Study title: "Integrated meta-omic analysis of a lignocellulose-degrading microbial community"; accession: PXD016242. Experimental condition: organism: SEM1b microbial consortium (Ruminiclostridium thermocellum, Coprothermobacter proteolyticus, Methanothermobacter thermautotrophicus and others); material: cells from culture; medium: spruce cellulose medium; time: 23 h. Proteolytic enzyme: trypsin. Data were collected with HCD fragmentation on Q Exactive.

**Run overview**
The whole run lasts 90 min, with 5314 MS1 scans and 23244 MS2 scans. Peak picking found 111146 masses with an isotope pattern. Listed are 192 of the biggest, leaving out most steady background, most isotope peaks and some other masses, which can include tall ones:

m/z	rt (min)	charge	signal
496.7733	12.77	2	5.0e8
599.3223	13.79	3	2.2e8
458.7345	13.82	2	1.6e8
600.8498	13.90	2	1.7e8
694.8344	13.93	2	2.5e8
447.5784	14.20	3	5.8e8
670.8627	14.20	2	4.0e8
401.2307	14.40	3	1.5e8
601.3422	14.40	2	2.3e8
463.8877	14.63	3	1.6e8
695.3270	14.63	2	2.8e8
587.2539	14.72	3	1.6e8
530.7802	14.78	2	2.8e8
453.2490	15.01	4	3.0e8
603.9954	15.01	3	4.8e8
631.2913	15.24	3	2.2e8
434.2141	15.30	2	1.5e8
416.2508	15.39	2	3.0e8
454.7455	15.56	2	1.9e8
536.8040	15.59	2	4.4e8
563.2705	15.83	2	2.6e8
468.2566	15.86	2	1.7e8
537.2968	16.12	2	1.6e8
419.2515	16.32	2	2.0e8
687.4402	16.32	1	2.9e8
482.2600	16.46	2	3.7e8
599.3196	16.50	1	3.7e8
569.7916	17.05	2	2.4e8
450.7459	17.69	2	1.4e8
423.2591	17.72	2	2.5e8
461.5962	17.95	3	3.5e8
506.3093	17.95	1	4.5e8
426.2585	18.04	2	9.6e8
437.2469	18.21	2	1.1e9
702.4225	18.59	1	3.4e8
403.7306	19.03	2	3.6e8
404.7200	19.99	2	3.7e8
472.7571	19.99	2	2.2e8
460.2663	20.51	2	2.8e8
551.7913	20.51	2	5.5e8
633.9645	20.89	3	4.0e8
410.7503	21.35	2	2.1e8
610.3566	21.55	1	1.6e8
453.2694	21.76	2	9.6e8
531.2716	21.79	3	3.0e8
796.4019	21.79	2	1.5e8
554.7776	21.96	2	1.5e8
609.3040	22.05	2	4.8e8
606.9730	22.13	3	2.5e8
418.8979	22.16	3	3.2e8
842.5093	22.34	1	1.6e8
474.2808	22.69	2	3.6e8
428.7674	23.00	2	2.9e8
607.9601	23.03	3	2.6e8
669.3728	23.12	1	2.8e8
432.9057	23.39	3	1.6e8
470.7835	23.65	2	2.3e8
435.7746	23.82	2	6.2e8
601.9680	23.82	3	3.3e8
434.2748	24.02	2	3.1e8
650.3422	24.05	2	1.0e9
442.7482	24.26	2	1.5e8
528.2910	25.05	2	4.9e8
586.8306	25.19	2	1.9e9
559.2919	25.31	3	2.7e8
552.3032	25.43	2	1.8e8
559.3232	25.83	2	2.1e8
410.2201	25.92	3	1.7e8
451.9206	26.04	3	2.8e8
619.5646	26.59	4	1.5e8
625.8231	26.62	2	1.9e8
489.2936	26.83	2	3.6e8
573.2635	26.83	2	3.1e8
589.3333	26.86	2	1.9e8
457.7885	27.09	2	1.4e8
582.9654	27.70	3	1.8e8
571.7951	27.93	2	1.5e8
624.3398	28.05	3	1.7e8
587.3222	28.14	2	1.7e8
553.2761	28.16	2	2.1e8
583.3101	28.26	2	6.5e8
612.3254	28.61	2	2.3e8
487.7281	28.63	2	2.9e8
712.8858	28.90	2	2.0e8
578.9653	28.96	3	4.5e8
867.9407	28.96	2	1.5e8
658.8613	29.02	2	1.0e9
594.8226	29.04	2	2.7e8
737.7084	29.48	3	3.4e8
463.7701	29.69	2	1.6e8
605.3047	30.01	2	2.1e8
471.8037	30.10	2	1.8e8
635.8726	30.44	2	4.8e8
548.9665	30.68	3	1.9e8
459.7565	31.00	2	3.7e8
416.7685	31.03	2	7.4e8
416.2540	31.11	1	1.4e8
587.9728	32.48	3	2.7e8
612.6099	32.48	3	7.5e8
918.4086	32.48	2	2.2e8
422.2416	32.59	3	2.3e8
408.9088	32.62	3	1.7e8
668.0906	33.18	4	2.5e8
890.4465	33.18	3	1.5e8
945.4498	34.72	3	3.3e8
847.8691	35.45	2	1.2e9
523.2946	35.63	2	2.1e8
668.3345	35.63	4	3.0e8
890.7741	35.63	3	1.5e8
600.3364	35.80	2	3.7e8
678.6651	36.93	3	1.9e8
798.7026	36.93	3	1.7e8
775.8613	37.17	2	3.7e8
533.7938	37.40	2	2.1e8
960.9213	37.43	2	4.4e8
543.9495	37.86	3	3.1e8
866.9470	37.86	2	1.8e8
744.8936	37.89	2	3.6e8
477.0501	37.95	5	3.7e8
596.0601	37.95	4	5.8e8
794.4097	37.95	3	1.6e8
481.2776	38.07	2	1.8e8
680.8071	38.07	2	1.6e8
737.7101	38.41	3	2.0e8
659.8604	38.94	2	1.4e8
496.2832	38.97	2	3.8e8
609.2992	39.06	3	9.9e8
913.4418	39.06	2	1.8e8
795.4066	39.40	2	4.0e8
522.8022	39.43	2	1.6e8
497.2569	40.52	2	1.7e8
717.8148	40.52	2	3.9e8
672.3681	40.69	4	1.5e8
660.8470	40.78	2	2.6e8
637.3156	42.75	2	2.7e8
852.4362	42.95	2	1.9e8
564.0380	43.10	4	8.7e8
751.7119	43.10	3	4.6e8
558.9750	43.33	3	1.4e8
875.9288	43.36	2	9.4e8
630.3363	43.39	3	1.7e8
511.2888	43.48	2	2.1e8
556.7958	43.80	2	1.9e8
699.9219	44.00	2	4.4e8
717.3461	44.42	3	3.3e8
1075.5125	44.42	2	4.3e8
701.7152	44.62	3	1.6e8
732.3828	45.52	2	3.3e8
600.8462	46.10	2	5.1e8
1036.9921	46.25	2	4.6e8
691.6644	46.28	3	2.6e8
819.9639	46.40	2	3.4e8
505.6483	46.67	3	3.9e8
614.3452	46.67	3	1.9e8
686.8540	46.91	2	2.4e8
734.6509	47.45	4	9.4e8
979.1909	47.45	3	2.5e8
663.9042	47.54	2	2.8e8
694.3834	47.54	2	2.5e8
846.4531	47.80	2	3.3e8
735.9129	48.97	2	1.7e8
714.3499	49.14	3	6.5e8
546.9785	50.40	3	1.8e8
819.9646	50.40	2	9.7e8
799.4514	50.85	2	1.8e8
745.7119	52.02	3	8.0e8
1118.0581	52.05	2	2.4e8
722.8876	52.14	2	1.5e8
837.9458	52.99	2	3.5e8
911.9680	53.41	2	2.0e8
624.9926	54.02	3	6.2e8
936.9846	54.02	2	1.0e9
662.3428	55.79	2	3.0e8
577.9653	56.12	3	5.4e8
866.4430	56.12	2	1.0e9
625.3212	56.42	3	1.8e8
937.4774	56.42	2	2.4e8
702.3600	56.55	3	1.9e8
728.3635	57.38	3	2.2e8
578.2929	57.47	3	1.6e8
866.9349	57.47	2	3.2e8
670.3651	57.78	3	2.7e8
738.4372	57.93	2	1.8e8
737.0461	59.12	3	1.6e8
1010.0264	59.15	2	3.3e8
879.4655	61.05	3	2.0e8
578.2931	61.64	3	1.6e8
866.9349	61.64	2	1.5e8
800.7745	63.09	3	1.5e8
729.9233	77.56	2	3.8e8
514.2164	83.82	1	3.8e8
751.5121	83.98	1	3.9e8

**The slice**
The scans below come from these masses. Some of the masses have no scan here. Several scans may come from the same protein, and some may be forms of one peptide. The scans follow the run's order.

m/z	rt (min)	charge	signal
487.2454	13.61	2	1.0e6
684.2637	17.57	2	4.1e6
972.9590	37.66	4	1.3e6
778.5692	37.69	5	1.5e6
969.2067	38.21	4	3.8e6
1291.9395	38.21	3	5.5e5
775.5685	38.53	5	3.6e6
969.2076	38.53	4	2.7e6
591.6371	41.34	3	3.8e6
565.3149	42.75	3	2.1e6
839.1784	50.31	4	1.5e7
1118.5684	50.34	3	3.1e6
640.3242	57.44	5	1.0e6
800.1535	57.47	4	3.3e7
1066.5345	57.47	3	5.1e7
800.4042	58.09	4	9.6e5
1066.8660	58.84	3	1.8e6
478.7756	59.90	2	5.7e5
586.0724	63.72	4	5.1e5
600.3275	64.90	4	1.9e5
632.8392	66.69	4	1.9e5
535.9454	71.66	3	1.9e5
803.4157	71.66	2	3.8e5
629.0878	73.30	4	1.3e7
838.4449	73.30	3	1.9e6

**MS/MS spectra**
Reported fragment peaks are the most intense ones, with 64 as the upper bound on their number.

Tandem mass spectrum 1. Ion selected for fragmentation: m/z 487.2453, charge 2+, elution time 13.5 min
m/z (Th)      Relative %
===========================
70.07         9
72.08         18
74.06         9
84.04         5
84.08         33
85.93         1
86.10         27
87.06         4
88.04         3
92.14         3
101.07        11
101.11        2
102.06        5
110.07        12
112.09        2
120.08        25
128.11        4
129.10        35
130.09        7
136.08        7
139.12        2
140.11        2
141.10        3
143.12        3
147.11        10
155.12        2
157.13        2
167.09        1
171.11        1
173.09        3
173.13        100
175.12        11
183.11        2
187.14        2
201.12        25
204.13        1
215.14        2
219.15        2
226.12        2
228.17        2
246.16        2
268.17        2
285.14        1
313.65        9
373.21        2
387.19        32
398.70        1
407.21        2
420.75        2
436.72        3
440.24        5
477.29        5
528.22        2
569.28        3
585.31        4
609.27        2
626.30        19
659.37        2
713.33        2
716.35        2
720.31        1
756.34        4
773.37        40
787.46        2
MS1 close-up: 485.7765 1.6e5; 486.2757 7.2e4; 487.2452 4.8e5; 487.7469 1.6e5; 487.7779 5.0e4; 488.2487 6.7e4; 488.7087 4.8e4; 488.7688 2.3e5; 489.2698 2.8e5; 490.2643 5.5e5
Sequence: TVFGEH(cam)AR
Probability correct: 75%
Source protein: 3-oxoacyl-[acyl-carrier-protein] synthase 2 (Cthe_0932, A3DDY7, Acetivibrio thermocellus), if the peptide is right
Peak labels:
72.08	imm V
74.06	a1
84.04	imm E-H2O
102.06	imm E
110.07	imm H
112.09	imm R-NH3
120.08	imm F
173.13	a2
175.12	y1
183.11	b2-H2O
201.12	b2
246.16	y2
285.14	y4^2+
313.65	y5^2+
387.19	y6^2+
436.72	y7^2+
440.24	y3
528.22	internal FGEH(cam)
569.28	y4
609.27	y5-NH3
626.30	y5
756.34	y6-NH3
773.37	y6

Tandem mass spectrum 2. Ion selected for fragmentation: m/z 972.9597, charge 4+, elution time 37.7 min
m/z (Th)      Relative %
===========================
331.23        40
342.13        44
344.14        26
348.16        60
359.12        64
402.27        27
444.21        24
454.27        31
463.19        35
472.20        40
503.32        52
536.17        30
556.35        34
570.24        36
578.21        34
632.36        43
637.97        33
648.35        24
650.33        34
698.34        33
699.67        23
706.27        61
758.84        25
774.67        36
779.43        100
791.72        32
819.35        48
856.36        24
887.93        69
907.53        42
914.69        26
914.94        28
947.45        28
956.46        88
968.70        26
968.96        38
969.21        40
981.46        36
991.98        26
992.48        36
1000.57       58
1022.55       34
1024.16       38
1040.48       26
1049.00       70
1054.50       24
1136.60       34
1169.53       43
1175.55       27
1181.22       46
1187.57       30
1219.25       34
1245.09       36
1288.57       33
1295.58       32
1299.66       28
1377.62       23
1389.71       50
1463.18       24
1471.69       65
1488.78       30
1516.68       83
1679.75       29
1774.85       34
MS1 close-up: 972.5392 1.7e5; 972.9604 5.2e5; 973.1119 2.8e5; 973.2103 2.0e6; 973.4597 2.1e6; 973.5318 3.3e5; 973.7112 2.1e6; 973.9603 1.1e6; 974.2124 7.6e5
Sequence: M(diox)AIDDAGIKPEDIDYINAHGTSTEYNDKFETAAIK
Probability correct: 90%
Source protein: 3-oxoacyl-[acyl-carrier-protein] synthase 2 (Cthe_0932, A3DDY7, Acetivibrio thermocellus)
Peak labels:
331.23	y3
342.13	internal PED
344.14	internal IDD
348.16	b3
359.12	internal DDAG
402.27	y4
454.27	y8^2+
463.19	b4
503.32	y5
570.24	internal PEDID
578.21	b5
632.36	y6
637.97	y17^3+
650.33	y11^2+
699.67	y19^3+
706.27	b7
758.84	b14^2+
779.43	y7
791.72	y21^3+
819.35	b8
887.93	y16^2+
907.53	y8
947.45	b9
956.46	y17^2+
968.70	prec-NH3^4+
968.96	prec-NH3^4+ iso1
969.21	prec-NH3^4+ iso2
981.46	y26^3+
991.98	y18^2+
992.48	y18^2+ iso1
1022.55	y9
1024.16	y27^3+
1040.48	y19-NH3^2+
1049.00	y19^2+
1136.60	y10
1181.22	y32^3+
1288.57	b12
1295.58	b24^2+
1299.66	y11
1463.18	y26-NH3^2+
1471.69	y26^2+
1516.68	b14
1679.75	b15
1774.85	y16

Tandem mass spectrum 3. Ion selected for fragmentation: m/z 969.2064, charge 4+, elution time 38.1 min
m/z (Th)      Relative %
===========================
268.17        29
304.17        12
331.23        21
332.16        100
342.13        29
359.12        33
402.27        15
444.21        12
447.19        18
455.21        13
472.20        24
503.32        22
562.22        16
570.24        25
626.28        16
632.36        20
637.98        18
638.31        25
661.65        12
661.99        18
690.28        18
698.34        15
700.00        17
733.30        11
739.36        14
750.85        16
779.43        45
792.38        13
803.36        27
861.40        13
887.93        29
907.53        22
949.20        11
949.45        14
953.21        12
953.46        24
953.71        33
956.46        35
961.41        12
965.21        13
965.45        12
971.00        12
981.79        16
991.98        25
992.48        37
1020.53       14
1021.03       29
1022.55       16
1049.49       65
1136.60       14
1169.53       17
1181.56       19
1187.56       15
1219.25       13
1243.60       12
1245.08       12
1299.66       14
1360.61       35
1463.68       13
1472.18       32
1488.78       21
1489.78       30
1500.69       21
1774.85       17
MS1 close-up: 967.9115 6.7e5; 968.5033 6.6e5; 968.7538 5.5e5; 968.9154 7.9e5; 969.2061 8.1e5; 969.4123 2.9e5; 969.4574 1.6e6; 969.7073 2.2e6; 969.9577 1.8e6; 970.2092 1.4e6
Relative to scan 2, the neutral mass is about 15.01 Da lighter. Shared peaks include that scan's y9, y10, y11, y16, y16^2+, y17^2+, y17^3+ and y18^2+.
Sequence: M(ox)AIDDAGIKPEDIDYIN(deam)AHGTSTEYNDKFETAAIK
Probability correct: 98%
Source protein: 3-oxoacyl-[acyl-carrier-protein] synthase 2 (Cthe_0932, A3DDY7, Acetivibrio thermocellus)
Peak labels:
268.17	b3-CH4SO
304.17	a3
331.23	y3
332.16	b3
342.13	internal PED
359.12	internal DDAG
402.27	y4
447.19	b4
455.21	internal PEDI
503.32	y5
562.22	b5
570.24	internal PEDID
626.28	b7-CH4SO
632.36	y6
637.98	y17^3+
638.31	y17^3+ iso1
661.65	y18^3+
661.99	y18^3+ iso1
690.28	b7
700.00	y19^3+
733.30	internal PEDIDY
739.36	b8-CH4SO
750.85	b14^2+
779.43	y7
803.36	b8
887.93	y16^2+
907.53	y8
953.21	prec-CH4SO^4+
953.46	prec-CH4SO^4+ iso1
953.71	prec-CH4SO^4+ iso2
956.46	y17^2+
981.79	y26^3+
991.98	y18^2+
992.48	y18^2+ iso1
1022.55	y9
1049.49	y19^2+
1136.60	y10
1181.56	y32^3+
1187.56	y21^2+
1219.25	y33^3+
1245.08	y22^2+
1299.66	y11
1360.61	b25-H2O^2+
1463.68	y26-NH3^2+
1472.18	y26^2+
1500.69	b14
1774.85	y16

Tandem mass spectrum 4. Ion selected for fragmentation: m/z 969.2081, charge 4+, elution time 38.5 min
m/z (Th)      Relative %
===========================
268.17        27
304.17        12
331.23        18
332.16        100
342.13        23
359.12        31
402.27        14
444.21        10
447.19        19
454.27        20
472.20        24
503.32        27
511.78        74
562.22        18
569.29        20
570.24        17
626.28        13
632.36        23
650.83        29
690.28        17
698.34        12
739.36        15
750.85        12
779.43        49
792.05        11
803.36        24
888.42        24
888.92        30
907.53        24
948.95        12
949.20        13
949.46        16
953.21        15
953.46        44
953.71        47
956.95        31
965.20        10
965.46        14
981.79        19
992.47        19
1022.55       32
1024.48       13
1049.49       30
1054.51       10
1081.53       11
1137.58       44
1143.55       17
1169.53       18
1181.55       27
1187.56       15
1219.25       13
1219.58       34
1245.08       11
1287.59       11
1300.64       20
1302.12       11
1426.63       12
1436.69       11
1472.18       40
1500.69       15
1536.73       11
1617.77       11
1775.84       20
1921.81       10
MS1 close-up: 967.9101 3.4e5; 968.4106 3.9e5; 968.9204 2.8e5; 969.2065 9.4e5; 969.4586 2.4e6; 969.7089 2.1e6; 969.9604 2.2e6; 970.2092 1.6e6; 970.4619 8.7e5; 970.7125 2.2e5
Same precursor as scan 3 and at about the same time. A modification may sit on another residue here, which would move the fragments between the two sites. The peaks in common include that scan's y9, y19^2+, y21^2+, y22^2+, y26^2+, y26^3+, y32^3+ and y33^3+.
Sequence: M(ox)AIDDAGIKPEDIDYINAHGTSTEYN(deam)DKFETAAIK
Probability correct: 99%
Source protein: 3-oxoacyl-[acyl-carrier-protein] synthase 2 (Cthe_0932, A3DDY7, Acetivibrio thermocellus)
Peak labels:
268.17	b3-CH4SO
304.17	a3
331.23	y3
332.16	b3
342.13	internal PED
359.12	internal DDAG
402.27	y4
447.19	b4
454.27	y8^2+
503.32	y5
511.78	y9^2+
562.22	b5
569.29	y10^2+
570.24	internal PEDID
626.28	b7-CH4SO
632.36	y6
650.83	y11^2+
690.28	b7
739.36	b8-CH4SO
750.85	b14^2+
779.43	y7
792.05	y21^3+
803.36	b8
888.42	y16^2+
888.92	b16^2+
907.53	y8
953.21	prec-CH4SO^4+
953.46	prec-CH4SO^4+ iso1
953.71	prec-CH4SO^4+ iso2
956.95	y17^2+
981.79	y26^3+
992.47	y18^2+
1022.55	y9
1049.49	y19^2+
1137.58	y10
1181.55	y32^3+
1187.56	y21^2+
1219.25	y33^3+
1219.58	y33^3+ iso1
1245.08	y22^2+
1287.59	b24^2+
1300.64	y11
1426.63	b26^2+
1436.69	b14-CH4SO
1472.18	y26^2+
1500.69	b14
1617.77	y14
1775.84	y16

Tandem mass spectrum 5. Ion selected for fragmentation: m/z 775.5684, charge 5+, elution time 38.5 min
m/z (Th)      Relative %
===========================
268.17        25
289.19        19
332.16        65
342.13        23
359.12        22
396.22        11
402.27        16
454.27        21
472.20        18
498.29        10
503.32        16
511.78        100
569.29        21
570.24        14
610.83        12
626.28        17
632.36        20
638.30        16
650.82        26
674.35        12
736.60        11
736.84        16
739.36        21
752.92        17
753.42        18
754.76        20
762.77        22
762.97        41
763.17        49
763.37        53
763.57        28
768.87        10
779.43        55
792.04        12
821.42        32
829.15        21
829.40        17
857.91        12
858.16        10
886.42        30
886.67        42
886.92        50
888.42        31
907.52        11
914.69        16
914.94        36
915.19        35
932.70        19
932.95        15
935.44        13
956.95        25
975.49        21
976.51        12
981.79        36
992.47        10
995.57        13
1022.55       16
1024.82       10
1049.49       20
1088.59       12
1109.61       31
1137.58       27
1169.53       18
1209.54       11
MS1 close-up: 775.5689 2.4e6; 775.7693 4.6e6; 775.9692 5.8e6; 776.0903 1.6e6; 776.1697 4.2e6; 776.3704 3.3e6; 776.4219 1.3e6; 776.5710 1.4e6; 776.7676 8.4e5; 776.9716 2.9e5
Same neutral mass as scan 4, at another charge and at about the same time. The peaks in common include scan 4's y10^2+, y11^2+, y16^2+, y17^2+, y18^2+, y19^2+, y21^3+ and y26^3+.
Sequence: M(ox)AIDDAGIKPEDIDYINAHGTSTEYN(deam)DKFETAAIK
Probability correct: 90%
Source protein: 3-oxoacyl-[acyl-carrier-protein] synthase 2 (Cthe_0932, A3DDY7, Acetivibrio thermocellus)
Peak labels:
268.17	b3-CH4SO
332.16	b3
342.13	internal PED
359.12	internal DDAG
402.27	y4
454.27	y8^2+
503.32	y5
511.78	y9^2+
569.29	y10^2+
570.24	internal PEDID
626.28	b7-CH4SO
632.36	y6
638.30	y17^3+
650.82	y11^2+
739.36	b8-CH4SO
762.77	prec-CH4SO^5+
762.97	prec-CH4SO^5+ iso1
763.17	prec-CH4SO^5+ iso2
763.37	prec-CH4SO^5+ iso3
779.43	y7
792.04	y21^3+
888.42	y16^2+
907.52	y8
956.95	y17^2+
981.79	y26^3+
992.47	y18^2+
1022.55	y9
1049.49	y19^2+
1137.58	y10

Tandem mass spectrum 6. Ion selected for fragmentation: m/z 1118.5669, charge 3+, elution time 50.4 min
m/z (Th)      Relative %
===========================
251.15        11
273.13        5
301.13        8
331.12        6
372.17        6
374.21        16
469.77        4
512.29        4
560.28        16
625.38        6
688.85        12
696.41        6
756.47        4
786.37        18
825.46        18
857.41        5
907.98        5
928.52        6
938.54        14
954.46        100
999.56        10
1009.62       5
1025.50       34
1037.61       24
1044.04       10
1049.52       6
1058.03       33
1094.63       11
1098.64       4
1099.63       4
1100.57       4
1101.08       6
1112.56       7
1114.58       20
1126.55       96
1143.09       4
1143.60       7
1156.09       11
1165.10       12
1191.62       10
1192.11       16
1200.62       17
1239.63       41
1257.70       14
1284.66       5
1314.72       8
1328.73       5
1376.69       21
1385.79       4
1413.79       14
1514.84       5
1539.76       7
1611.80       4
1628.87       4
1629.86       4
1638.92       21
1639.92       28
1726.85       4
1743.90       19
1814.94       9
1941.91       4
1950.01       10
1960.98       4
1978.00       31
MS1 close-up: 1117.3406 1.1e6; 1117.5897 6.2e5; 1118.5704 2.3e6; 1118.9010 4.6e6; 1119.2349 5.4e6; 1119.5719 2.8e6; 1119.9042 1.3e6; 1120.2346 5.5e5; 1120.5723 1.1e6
Sequence: RGANILAEIVGYGVTNDAYHITAPAPEGEGAAR
Probability correct: 99%
Source protein: 3-oxoacyl-[acyl-carrier-protein] synthase 2 (Cthe_0932, A3DDY7, Acetivibrio thermocellus)
Peak labels:
251.15	internal HI
273.13	internal YH-CO
301.13	internal YH
331.12	internal TND
372.17	internal AYH
374.21	y4
469.77	b9^2+
512.29	b5
560.28	y6
625.38	b6
688.85	y14^2+
696.41	b7
786.37	y8
825.46	b8
857.41	y9
907.98	b18^2+
938.54	b9
954.46	y10
1009.62	a10
1025.50	y11
1037.61	b10
1049.52	b20-NH3^2+
1058.03	b20^2+
1094.63	b11
1112.56	prec-H2O^3+
1114.58	b21^2+
1126.55	y12
1156.09	b22-H2O^2+
1165.10	b22^2+
1191.62	b23-H2O^2+
1192.11	b23-NH3^2+
1200.62	b23^2+
1239.63	y13
1257.70	b12
1284.66	b25^2+
1314.72	b13
1376.69	y14
1385.79	a14
1413.79	b14
1514.84	b15
1539.76	y15
1628.87	b16
1629.86	b16 iso1
1743.90	b17
1814.94	b18
1950.01	a19
1960.98	b19-NH3
1978.00	b19

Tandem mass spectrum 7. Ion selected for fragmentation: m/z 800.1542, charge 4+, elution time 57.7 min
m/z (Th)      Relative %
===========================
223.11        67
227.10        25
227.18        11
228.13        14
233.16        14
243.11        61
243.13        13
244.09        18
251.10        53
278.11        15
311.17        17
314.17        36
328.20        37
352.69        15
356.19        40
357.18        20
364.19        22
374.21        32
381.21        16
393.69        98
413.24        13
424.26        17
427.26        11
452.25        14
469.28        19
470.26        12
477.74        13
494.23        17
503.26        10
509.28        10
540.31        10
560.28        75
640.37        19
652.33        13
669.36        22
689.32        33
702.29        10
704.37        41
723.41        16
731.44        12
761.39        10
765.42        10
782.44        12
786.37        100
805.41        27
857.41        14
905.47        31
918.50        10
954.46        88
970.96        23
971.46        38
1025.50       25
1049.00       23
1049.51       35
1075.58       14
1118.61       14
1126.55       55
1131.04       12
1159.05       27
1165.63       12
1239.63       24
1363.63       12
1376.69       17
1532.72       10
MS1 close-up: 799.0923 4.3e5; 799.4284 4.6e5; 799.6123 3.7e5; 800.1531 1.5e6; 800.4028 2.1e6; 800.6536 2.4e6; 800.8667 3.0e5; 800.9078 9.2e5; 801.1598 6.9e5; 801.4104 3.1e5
Compared with scan 6, this peptide measures about 156.09 Da lighter. The peaks in common include that scan's y6, y8, y9, y10, y11, y12, y13 and y14. Moved by the same mass: scan 6's b5 to 356.19 (b4 here), b6 to 469.28 (b5 here), b7 to 540.31 (b6 here), b8 to 669.36 (b7 here), b9 to 782.44 (b8 here).
Sequence: GANILAEIVGYGVTNDAYHITAPAPEGEGAAR
Probability correct: 99%
Source protein: 3-oxoacyl-[acyl-carrier-protein] synthase 2 (Cthe_0932, A3DDY7, Acetivibrio thermocellus)
Peak labels:
227.10	internal PE
227.18	internal IL
228.13	internal NI
243.11	b3
243.13	internal EI
244.09	internal GEG
278.11	internal GYG
314.17	internal LAE
328.20	a4
356.19	b4
374.21	y4
393.69	y8^2+
413.24	internal AEIV
427.26	internal ILAE
452.25	b5-NH3
469.28	b5
477.74	y10^2+
503.26	y5
540.31	b6
560.28	y6
652.33	b7-NH3
669.36	b7
689.32	y7
765.42	b8-NH3
782.44	b8
786.37	y8
857.41	y9
954.46	y10
970.96	y19^2+
971.46	y19^2+ iso1
1025.50	y11
1049.00	y21^2+
1049.51	y21^2+ iso1
1126.55	y12
1159.05	y23^2+
1239.63	y13
1376.69	y14

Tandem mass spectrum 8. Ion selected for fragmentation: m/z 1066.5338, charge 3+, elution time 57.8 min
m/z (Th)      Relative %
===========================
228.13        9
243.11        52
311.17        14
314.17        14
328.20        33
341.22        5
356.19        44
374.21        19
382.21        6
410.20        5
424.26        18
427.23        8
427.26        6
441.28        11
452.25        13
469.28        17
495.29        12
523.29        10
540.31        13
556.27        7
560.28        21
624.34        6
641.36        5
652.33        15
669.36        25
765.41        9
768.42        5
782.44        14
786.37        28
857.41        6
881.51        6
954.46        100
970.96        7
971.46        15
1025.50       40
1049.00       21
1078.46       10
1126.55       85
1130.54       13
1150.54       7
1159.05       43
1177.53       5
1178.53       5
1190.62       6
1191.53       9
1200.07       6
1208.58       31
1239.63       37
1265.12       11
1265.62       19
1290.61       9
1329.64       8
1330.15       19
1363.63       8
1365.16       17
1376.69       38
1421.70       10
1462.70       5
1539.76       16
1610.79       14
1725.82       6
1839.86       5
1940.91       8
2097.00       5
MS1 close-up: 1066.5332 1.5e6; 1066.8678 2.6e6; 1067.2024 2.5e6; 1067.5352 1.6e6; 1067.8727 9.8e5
The same neutral mass as scan 7, at another charge and at about the same time. Recurring here: that scan's y10, y11, y12, y13, y14, y19^2+, y21^2+ and y23^2+.
Sequence: GANILAEIVGYGVTNDAYHITAPAPEGEGAAR
Probability correct: 99%
Source protein: 3-oxoacyl-[acyl-carrier-protein] synthase 2 (Cthe_0932, A3DDY7, Acetivibrio thermocellus)
Peak labels:
228.13	internal NI
243.11	b3
314.17	internal LAE
328.20	a4
341.22	internal NIL
356.19	b4
374.21	y4
427.26	internal ILAE
441.28	a5
452.25	b5-NH3
469.28	b5
523.29	b6-NH3
540.31	b6
560.28	y6
641.36	a7
652.33	b7-NH3
669.36	b7
765.41	b8-NH3
782.44	b8
786.37	y8
857.41	y9
881.51	b9
954.46	y10
970.96	y19^2+
971.46	y19^2+ iso1
1025.50	y11
1049.00	y21^2+
1126.55	y12
1130.54	y22^2+
1150.54	y23-NH3^2+
1159.05	y23^2+
1200.07	y24-NH3^2+
1208.58	y24^2+
1239.63	y13
1265.12	y25^2+
1265.62	y25^2+ iso1
1329.64	y26^2+
1330.15	y26^2+ iso1
1365.16	y27^2+
1376.69	y14
1421.70	y28^2+
1539.76	y15
1610.79	y16
1725.82	y17
1839.86	y18
1940.91	y19
2097.00	y21

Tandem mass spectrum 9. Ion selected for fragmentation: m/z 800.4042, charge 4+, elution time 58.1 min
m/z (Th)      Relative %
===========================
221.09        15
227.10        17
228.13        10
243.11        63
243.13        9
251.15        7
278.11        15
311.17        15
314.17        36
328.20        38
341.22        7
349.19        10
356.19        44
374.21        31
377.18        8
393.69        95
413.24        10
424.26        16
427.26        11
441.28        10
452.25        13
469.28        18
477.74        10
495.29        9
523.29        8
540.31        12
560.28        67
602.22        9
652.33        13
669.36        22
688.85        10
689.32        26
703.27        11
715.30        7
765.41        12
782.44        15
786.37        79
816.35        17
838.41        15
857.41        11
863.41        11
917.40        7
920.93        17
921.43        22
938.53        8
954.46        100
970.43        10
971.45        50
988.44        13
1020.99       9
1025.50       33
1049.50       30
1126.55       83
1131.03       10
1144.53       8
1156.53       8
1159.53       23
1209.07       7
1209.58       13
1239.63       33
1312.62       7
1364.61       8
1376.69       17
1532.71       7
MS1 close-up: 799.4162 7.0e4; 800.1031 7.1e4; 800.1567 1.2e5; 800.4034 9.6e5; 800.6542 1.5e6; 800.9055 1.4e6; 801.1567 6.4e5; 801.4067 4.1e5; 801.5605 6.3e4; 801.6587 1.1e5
Against scan 7, this peptide measures about 1.00 Da heavier. Shared peaks include scan 7's y8^2+, y9, y10, y10^2+, y11, y12, y13 and y14. Shifted by that mass, divided by the ion's charge: that scan's y19^2+ to 971.45, y21^2+ to 1049.50, y23^2+ to 1159.53.
Sequence: GANILAEIVGYGVTN(deam)DAYHITAPAPEGEGAAR
Probability correct: 98%
Source protein: 3-oxoacyl-[acyl-carrier-protein] synthase 2 (Cthe_0932, A3DDY7, Acetivibrio thermocellus)
Peak labels:
221.09	internal GY
227.10	internal PE
228.13	internal NI
243.11	b3
243.13	internal EI
251.15	internal HI
278.11	internal GYG
314.17	internal LAE
328.20	a4
341.22	internal NIL
356.19	b4
374.21	y4
377.18	internal VGYG
393.69	y8^2+
413.24	internal AEIV
427.26	internal ILAE
441.28	a5
452.25	b5-NH3
469.28	b5
477.74	y10^2+
523.29	b6-NH3
540.31	b6
560.28	y6
652.33	b7-NH3
669.36	b7
688.85	y14^2+
689.32	y7
765.41	b8-NH3
782.44	b8
786.37	y8
857.41	y9
863.41	y17^2+
920.93	y18^2+
921.43	y18^2+ iso1
938.53	b10
954.46	y10
971.45	y19^2+
1020.99	y20^2+
1025.50	y11
1049.50	y21^2+
1126.55	y12
1131.03	y22^2+
1159.53	y23^2+
1209.07	y24^2+
1209.58	y24^2+ iso1
1239.63	y13
1376.69	y14

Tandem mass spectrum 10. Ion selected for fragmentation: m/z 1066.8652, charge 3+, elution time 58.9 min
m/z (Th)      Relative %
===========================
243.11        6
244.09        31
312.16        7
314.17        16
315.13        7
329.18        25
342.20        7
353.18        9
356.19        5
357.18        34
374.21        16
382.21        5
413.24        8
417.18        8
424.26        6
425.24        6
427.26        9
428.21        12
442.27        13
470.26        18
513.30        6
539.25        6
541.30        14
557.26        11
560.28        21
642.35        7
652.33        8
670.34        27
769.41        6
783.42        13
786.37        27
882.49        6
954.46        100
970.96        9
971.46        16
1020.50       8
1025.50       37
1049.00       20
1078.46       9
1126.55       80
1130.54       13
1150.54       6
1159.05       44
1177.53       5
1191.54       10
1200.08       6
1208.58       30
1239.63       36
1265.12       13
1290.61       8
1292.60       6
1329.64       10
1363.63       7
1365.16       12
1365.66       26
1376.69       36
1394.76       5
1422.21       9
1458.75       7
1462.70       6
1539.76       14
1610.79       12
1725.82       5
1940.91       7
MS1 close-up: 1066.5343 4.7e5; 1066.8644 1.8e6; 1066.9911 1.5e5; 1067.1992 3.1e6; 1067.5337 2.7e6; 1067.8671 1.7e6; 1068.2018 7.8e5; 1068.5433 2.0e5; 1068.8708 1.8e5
Same neutral mass as scan 9, at another charge. A modification may sit on another residue here, which would move the fragments between the two sites. The peaks in common include scan 9's y4, y6, y8, y10, y11, y12, y13 and y14.
Sequence: GAN(deam)ILAEIVGYGVTNDAYHITAPAPEGEGAAR
Probability correct: 95%
Source protein: 3-oxoacyl-[acyl-carrier-protein] synthase 2 (Cthe_0932, A3DDY7, Acetivibrio thermocellus)
Peak labels:
244.09	b3
314.17	internal LAE
315.13	internal GEGA
329.18	a4
342.20	internal N(deam)IL
357.18	b4
374.21	y4
413.24	internal AN(deam)IL
427.26	internal ILAE
442.27	a5
470.26	b5
513.30	a6
541.30	b6
560.28	y6
642.35	a7
652.33	b7-H2O
670.34	b7
783.42	b8
786.37	y8
882.49	b9
954.46	y10
970.96	y19^2+
971.46	y19^2+ iso1
1020.50	y20^2+
1025.50	y11
1049.00	y21^2+
1126.55	y12
1130.54	y22^2+
1150.54	y23-NH3^2+
1159.05	y23^2+
1200.08	y24-NH3^2+
1208.58	y24^2+
1239.63	y13
1265.12	y25^2+
1329.64	y26^2+
1365.16	y27^2+
1365.66	y27^2+ iso1
1376.69	y14
1539.76	y15
1610.79	y16
1725.82	y17
1940.91	y19

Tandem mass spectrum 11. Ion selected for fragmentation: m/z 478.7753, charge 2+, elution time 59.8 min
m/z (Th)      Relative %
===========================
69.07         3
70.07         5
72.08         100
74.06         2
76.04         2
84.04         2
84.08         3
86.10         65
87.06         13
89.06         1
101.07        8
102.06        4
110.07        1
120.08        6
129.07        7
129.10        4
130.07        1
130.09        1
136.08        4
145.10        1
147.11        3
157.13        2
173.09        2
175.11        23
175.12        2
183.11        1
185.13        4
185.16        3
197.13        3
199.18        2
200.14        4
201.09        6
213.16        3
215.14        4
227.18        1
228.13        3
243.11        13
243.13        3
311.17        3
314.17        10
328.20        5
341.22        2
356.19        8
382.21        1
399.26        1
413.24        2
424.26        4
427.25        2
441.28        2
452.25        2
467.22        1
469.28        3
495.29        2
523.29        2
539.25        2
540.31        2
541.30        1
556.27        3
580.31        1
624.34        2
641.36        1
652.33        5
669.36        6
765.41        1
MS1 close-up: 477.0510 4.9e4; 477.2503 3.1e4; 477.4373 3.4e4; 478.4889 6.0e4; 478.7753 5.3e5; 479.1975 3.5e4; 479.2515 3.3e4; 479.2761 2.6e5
Against scan 8, the neutral mass is about 2241.04 Da lighter. Recurring here: that scan's b3, b4, b5, b6 and b7.
Sequence: GANILAEIVG
Probability correct: 99%
Source protein: 3-oxoacyl-[acyl-carrier-protein] synthase 2 (Cthe_0932, A3DDY7, Acetivibrio thermocellus)
Peak labels:
72.08	imm V
76.04	y1
84.04	imm E-H2O
86.10	imm L/I
87.06	imm N
101.07	a2
102.06	imm E
129.07	b2
157.13	internal LA-CO
173.09	internal AE-CO
175.11	y2
185.13	internal LA
185.16	internal IV-CO
199.18	internal IL-CO
200.14	internal NI-CO
201.09	internal AE
213.16	internal IV
215.14	internal EI-CO
227.18	internal IL
228.13	internal NI
243.11	b3
243.13	internal EI
314.17	internal LAE
328.20	a4
341.22	internal NIL
356.19	b4
413.24	internal AEIV
427.25	internal ILAE
441.28	a5
452.25	b5-NH3
469.28	b5
523.29	b6-NH3
540.31	b6
641.36	a7
652.33	b7-NH3
669.36	b7
765.41	b8-NH3

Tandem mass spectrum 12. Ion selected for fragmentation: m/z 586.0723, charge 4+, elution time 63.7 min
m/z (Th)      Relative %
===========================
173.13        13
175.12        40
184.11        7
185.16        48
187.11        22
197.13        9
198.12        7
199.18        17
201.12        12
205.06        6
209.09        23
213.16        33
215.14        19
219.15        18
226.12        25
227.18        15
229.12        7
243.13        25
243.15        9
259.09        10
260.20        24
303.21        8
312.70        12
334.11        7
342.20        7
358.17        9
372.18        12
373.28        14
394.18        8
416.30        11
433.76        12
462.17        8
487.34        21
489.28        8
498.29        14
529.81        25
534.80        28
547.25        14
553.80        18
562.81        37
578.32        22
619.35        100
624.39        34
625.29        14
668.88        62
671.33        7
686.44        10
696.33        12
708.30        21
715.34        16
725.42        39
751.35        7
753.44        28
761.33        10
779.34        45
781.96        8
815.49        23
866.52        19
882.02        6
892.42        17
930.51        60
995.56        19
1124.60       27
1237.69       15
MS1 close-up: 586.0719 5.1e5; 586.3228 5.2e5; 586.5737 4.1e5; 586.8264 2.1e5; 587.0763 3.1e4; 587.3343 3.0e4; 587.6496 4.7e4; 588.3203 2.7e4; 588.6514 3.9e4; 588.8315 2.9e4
Sequence: FVM(ox)GEGAAILVLEELEHALKR
Probability correct: 99%
Source protein: 3-oxoacyl-[acyl-carrier-protein] synthase 2 (Cthe_0932, A3DDY7, Acetivibrio thermocellus)
Peak labels:
175.12	y1
185.16	internal LV-CO
199.18	internal IL-CO
205.06	internal M(ox)G
213.16	internal LV
215.14	internal LE-CO
219.15	a2
227.18	internal IL
243.13	internal LE
259.09	internal EE
303.21	y2
312.70	y5^2+
334.11	internal M(ox)GE
342.20	internal VLE
372.18	internal LEE
394.18	b3
416.30	y3
433.76	y7^2+
487.34	y4
489.28	y8-H2O^2+
498.29	y8^2+
553.80	y9-H2O^2+
562.81	y9^2+
619.35	y10^2+
624.39	y5
668.88	y11^2+
708.30	b7
715.34	b8-CH4SO
725.42	y12^2+
751.35	a8
753.44	y6
761.33	b8-H2O
779.34	b8
781.96	y13^2+
866.52	y7
892.42	b9
995.56	y8
1124.60	y9
1237.69	y10

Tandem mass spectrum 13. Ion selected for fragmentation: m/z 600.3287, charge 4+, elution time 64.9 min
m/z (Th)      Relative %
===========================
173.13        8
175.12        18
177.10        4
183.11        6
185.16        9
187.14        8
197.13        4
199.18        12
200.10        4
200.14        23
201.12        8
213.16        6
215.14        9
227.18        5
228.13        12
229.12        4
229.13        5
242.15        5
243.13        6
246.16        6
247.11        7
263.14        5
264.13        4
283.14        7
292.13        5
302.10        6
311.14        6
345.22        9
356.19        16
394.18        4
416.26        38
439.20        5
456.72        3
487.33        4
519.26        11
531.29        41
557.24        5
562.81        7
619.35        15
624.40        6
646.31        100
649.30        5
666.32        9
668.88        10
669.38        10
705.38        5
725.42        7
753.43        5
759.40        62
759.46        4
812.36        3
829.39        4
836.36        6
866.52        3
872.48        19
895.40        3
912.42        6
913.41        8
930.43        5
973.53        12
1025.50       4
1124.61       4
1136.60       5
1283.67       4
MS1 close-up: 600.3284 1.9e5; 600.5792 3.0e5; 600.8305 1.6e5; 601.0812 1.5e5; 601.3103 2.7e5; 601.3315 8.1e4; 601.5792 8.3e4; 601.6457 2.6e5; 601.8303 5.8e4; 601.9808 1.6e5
Relative to scan 12, this peptide measures about 57.03 Da heavier. Recurring here: that scan's y5, y6, y7, y9, y9^2+, y10^2+, y11^2+ and y12^2+. Moved by the same mass: that scan's b8 to 836.36 (b9 here).
Sequence: GFVM(ox)GEGAAILVLEELEHALKR
Probability correct: 90%
Source protein: 3-oxoacyl-[acyl-carrier-protein] synthase 2 (Cthe_0932, A3DDY7, Acetivibrio thermocellus)
Peak labels:
175.12	y1
177.10	a2
200.14	y3-NH3^2+
487.33	y4
562.81	y9^2+
619.35	y10^2+
624.40	y5
668.88	y11^2+
669.38	y11^2+ iso1
725.42	y12^2+
753.43	y6
836.36	b9
866.52	y7
1124.61	y9

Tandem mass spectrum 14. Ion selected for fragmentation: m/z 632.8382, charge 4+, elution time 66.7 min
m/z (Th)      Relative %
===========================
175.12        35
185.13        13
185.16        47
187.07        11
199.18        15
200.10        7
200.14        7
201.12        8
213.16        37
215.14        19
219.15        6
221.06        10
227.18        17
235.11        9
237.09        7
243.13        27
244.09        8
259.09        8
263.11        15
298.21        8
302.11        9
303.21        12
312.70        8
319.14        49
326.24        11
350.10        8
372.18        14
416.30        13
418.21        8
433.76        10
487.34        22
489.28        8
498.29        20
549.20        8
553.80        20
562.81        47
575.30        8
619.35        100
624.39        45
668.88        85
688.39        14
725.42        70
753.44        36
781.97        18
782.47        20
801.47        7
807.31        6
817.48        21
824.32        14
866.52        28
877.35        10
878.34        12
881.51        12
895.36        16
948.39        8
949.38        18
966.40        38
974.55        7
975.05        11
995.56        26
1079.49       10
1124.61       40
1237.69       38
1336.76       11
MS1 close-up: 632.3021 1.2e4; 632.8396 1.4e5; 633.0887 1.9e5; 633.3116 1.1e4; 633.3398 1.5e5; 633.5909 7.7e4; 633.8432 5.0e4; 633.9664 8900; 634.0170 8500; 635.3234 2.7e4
Relative to scan 13, this peptide measures about 130.04 Da heavier. Recurring here: scan 13's y5, y6, y7, y9, y9^2+, y10^2+, y11^2+ and y12^2+. Shifted by that mass: that scan's b9 to 966.40 (b10 here).
Sequence: NGFVM(diox)GEGAAILVLEELEHALKR
Probability correct: 90%
Source protein: 3-oxoacyl-[acyl-carrier-protein] synthase 2 (Cthe_0932, A3DDY7, Acetivibrio thermocellus)
Peak labels:
175.12	y1
185.13	internal AI
185.16	internal LV-CO
187.07	internal GE
199.18	internal IL-CO
200.10	internal GAA
200.14	y3-NH3^2+
213.16	internal LV
215.14	internal LE-CO
221.06	internal M(diox)G
227.18	internal IL
235.11	internal VM(diox)-CO
243.13	internal LE
244.09	internal GEG
259.09	internal EE
263.11	internal VM(diox)
298.21	internal AIL
302.11	b3-NH3
303.21	y2
312.70	y5^2+
319.14	b3
326.24	internal ILV
350.10	internal M(diox)GE
372.18	internal LEE
416.30	y3
418.21	b4
433.76	y7^2+
487.34	y4
489.28	y8-H2O^2+
498.29	y8^2+
553.80	y9-H2O^2+
562.81	y9^2+
619.35	y10^2+
624.39	y5
668.88	y11^2+
725.42	y12^2+
753.44	y6
781.97	y13^2+
782.47	y13^2+ iso1
807.31	b8-NH3
817.48	y14^2+
824.32	b8
866.52	y7
877.35	b9-H2O
878.34	b9-NH3
881.51	y16^2+
895.36	b9
948.39	b10-H2O
949.38	b10-NH3
966.40	b10
974.55	y18^2+
975.05	y18^2+ iso1
995.56	y8
1079.49	b11
1124.61	y9
1237.69	y10
1336.76	y11

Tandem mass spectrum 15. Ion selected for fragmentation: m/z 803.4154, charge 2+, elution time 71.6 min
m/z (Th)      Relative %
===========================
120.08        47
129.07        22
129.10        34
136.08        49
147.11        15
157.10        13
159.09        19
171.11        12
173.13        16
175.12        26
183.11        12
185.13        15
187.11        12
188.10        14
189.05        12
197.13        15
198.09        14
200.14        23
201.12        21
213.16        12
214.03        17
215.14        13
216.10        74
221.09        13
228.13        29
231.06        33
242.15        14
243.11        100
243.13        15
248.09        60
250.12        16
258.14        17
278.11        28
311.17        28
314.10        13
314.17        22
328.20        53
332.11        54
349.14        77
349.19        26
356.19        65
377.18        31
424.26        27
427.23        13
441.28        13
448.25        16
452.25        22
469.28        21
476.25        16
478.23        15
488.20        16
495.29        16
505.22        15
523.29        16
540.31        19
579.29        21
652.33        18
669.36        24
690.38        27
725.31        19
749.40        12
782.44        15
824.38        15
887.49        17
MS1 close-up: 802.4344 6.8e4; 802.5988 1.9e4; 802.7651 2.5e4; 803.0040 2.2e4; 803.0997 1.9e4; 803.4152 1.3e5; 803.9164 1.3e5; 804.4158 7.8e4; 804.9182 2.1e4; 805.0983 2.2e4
Against scan 11, this peptide measures about 649.28 Da heavier. The peaks in common include scan 11's b2, b3, b4, b5, b6 and b7. Moved by the same mass: that scan's y1 to 725.31 (y7 here), y2 to 824.38 (y8 here).
Sequence: GANILAEIVGYGVTND
Probability correct: 99%
Source protein: 3-oxoacyl-[acyl-carrier-protein] synthase 2 (Cthe_0932, A3DDY7, Acetivibrio thermocellus)
Peak labels:
129.07	b2
129.10	internal VG-CO
136.08	imm Y
157.10	internal VG
173.13	internal VT-CO
183.11	internal VT-H2O
185.13	internal LA
188.10	internal TN-CO
198.09	internal TN-H2O
200.14	internal NI-CO
201.12	internal VT
213.16	internal IV
215.14	internal EI-CO
216.10	internal TN
221.09	internal GY
228.13	internal NI
231.06	y2-NH3
243.11	b3
243.13	internal EI
248.09	y2
258.14	internal GVT
278.11	internal GYG
314.17	internal LAE
328.20	a4
332.11	y3-NH3
349.14	y3
356.19	b4
377.18	internal VGYG
441.28	a5
452.25	b5-NH3
469.28	b5
488.20	y5-NH3
505.22	y5
523.29	b6-NH3
540.31	b6
652.33	b7-NH3
669.36	b7
725.31	y7
782.44	b8
824.38	y8

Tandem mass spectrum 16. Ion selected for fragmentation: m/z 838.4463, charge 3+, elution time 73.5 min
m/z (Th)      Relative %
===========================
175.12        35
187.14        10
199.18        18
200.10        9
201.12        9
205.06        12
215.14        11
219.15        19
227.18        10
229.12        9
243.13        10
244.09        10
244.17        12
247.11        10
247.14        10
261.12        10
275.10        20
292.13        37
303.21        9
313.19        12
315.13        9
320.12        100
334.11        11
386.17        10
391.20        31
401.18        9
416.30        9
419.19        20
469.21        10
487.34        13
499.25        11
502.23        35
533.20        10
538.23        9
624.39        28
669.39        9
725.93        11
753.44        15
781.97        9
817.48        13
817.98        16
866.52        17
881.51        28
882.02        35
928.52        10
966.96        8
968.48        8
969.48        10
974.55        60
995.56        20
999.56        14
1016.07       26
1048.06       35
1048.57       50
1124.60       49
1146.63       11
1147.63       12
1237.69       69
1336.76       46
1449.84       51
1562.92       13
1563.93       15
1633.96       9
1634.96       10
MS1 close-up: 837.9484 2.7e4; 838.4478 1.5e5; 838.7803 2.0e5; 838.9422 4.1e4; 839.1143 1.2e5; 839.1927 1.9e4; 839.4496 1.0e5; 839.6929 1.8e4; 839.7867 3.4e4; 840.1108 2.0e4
Relative to scan 13, the neutral mass is about 115.03 Da heavier. Recurring here: that scan's y1, y4, y5, y6, y7 and y9.
Sequence: N(deam)GFVM(ox)GEGAAILVLEELEHALKR
Probability correct: 95%
Source protein: 3-oxoacyl-[acyl-carrier-protein] synthase 2 (Cthe_0932, A3DDY7, Acetivibrio thermocellus)
Peak labels:
175.12	y1
199.18	internal IL-CO
200.10	internal GAA
205.06	internal M(ox)G
215.14	internal LE-CO
219.15	internal FV-CO
227.18	internal IL
243.13	internal LE
244.09	internal GEG
247.11	internal VM(ox)
247.14	internal FV
292.13	a3
303.21	y2
313.19	internal GAAI
315.13	internal GEGA
320.12	b3
334.11	internal M(ox)GE
391.20	a4
401.18	b4-H2O
416.30	y3
419.19	b4
487.34	y4
502.23	b5-CH4SO
624.39	y5
753.44	y6
781.97	y13^2+
817.48	y14^2+
817.98	y14^2+ iso1
866.52	y7
881.51	y16^2+
882.02	y16^2+ iso1
974.55	y18^2+
995.56	y8
1016.07	y19-CH4SO^2+
1048.06	y19^2+
1048.57	y19^2+ iso1
1124.60	y9
1237.69	y10
1336.76	y11
1449.84	y12
1562.92	y13
1563.93	y13 iso1
1633.96	y14
1634.96	y14 iso1

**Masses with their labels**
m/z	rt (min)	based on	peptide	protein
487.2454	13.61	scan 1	TVFGEH(cam)AR (uncertain)	3-oxoacyl-[acyl-carrier-protein] synthase 2 (A3DDY7), if the peptide is right
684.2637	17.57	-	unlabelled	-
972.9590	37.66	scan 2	M(diox)AIDDAGIKPEDIDYINAHGTSTEYNDKFETAAIK	3-oxoacyl-[acyl-carrier-protein] synthase 2 (A3DDY7)
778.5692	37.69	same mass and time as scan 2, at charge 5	M(diox)AIDDAGIKPEDIDYINAHGTSTEYNDKFETAAIK	3-oxoacyl-[acyl-carrier-protein] synthase 2 (A3DDY7)
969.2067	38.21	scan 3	M(ox)AIDDAGIKPEDIDYIN(deam)AHGTSTEYNDKFETAAIK	3-oxoacyl-[acyl-carrier-protein] synthase 2 (A3DDY7)
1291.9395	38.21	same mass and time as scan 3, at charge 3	M(ox)AIDDAGIKPEDIDYIN(deam)AHGTSTEYNDKFETAAIK	3-oxoacyl-[acyl-carrier-protein] synthase 2 (A3DDY7)
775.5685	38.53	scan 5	M(ox)AIDDAGIKPEDIDYINAHGTSTEYN(deam)DKFETAAIK	3-oxoacyl-[acyl-carrier-protein] synthase 2 (A3DDY7)
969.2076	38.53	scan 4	M(ox)AIDDAGIKPEDIDYINAHGTSTEYN(deam)DKFETAAIK	3-oxoacyl-[acyl-carrier-protein] synthase 2 (A3DDY7)
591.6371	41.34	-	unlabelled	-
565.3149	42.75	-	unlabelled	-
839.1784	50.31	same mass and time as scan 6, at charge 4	RGANILAEIVGYGVTNDAYHITAPAPEGEGAAR	3-oxoacyl-[acyl-carrier-protein] synthase 2 (A3DDY7)
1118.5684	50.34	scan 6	RGANILAEIVGYGVTNDAYHITAPAPEGEGAAR	3-oxoacyl-[acyl-carrier-protein] synthase 2 (A3DDY7)
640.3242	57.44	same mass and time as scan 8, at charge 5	GANILAEIVGYGVTNDAYHITAPAPEGEGAAR	3-oxoacyl-[acyl-carrier-protein] synthase 2 (A3DDY7)
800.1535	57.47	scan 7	GANILAEIVGYGVTNDAYHITAPAPEGEGAAR	3-oxoacyl-[acyl-carrier-protein] synthase 2 (A3DDY7)
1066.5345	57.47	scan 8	GANILAEIVGYGVTNDAYHITAPAPEGEGAAR	3-oxoacyl-[acyl-carrier-protein] synthase 2 (A3DDY7)
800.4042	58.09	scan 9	GANILAEIVGYGVTN(deam)DAYHITAPAPEGEGAAR	3-oxoacyl-[acyl-carrier-protein] synthase 2 (A3DDY7)
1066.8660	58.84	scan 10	GAN(deam)ILAEIVGYGVTNDAYHITAPAPEGEGAAR	3-oxoacyl-[acyl-carrier-protein] synthase 2 (A3DDY7)
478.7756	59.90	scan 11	GANILAEIVG	3-oxoacyl-[acyl-carrier-protein] synthase 2 (A3DDY7)
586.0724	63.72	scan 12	FVM(ox)GEGAAILVLEELEHALKR	3-oxoacyl-[acyl-carrier-protein] synthase 2 (A3DDY7)
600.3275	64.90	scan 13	GFVM(ox)GEGAAILVLEELEHALKR	3-oxoacyl-[acyl-carrier-protein] synthase 2 (A3DDY7)
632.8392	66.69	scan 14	NGFVM(diox)GEGAAILVLEELEHALKR	3-oxoacyl-[acyl-carrier-protein] synthase 2 (A3DDY7)
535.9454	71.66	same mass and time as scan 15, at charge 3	GANILAEIVGYGVTND	3-oxoacyl-[acyl-carrier-protein] synthase 2 (A3DDY7)
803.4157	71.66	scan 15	GANILAEIVGYGVTND	3-oxoacyl-[acyl-carrier-protein] synthase 2 (A3DDY7)
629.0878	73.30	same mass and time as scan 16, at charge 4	N(deam)GFVM(ox)GEGAAILVLEELEHALKR	3-oxoacyl-[acyl-carrier-protein] synthase 2 (A3DDY7)
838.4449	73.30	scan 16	N(deam)GFVM(ox)GEGAAILVLEELEHALKR	3-oxoacyl-[acyl-carrier-protein] synthase 2 (A3DDY7)

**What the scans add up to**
- Scans 2, 3, 4, 5, 6, 7, 8, 9, 10, 11, 12, 13, 14, 15 and 16: 8 peptides of 3-oxoacyl-[acyl-carrier-protein] synthase 2 (Cthe_0932, A3DDY7, Acetivibrio thermocellus). These scans cover residues 226-280 and 284-318 of its 411 residues. Scan 1 may belong here too.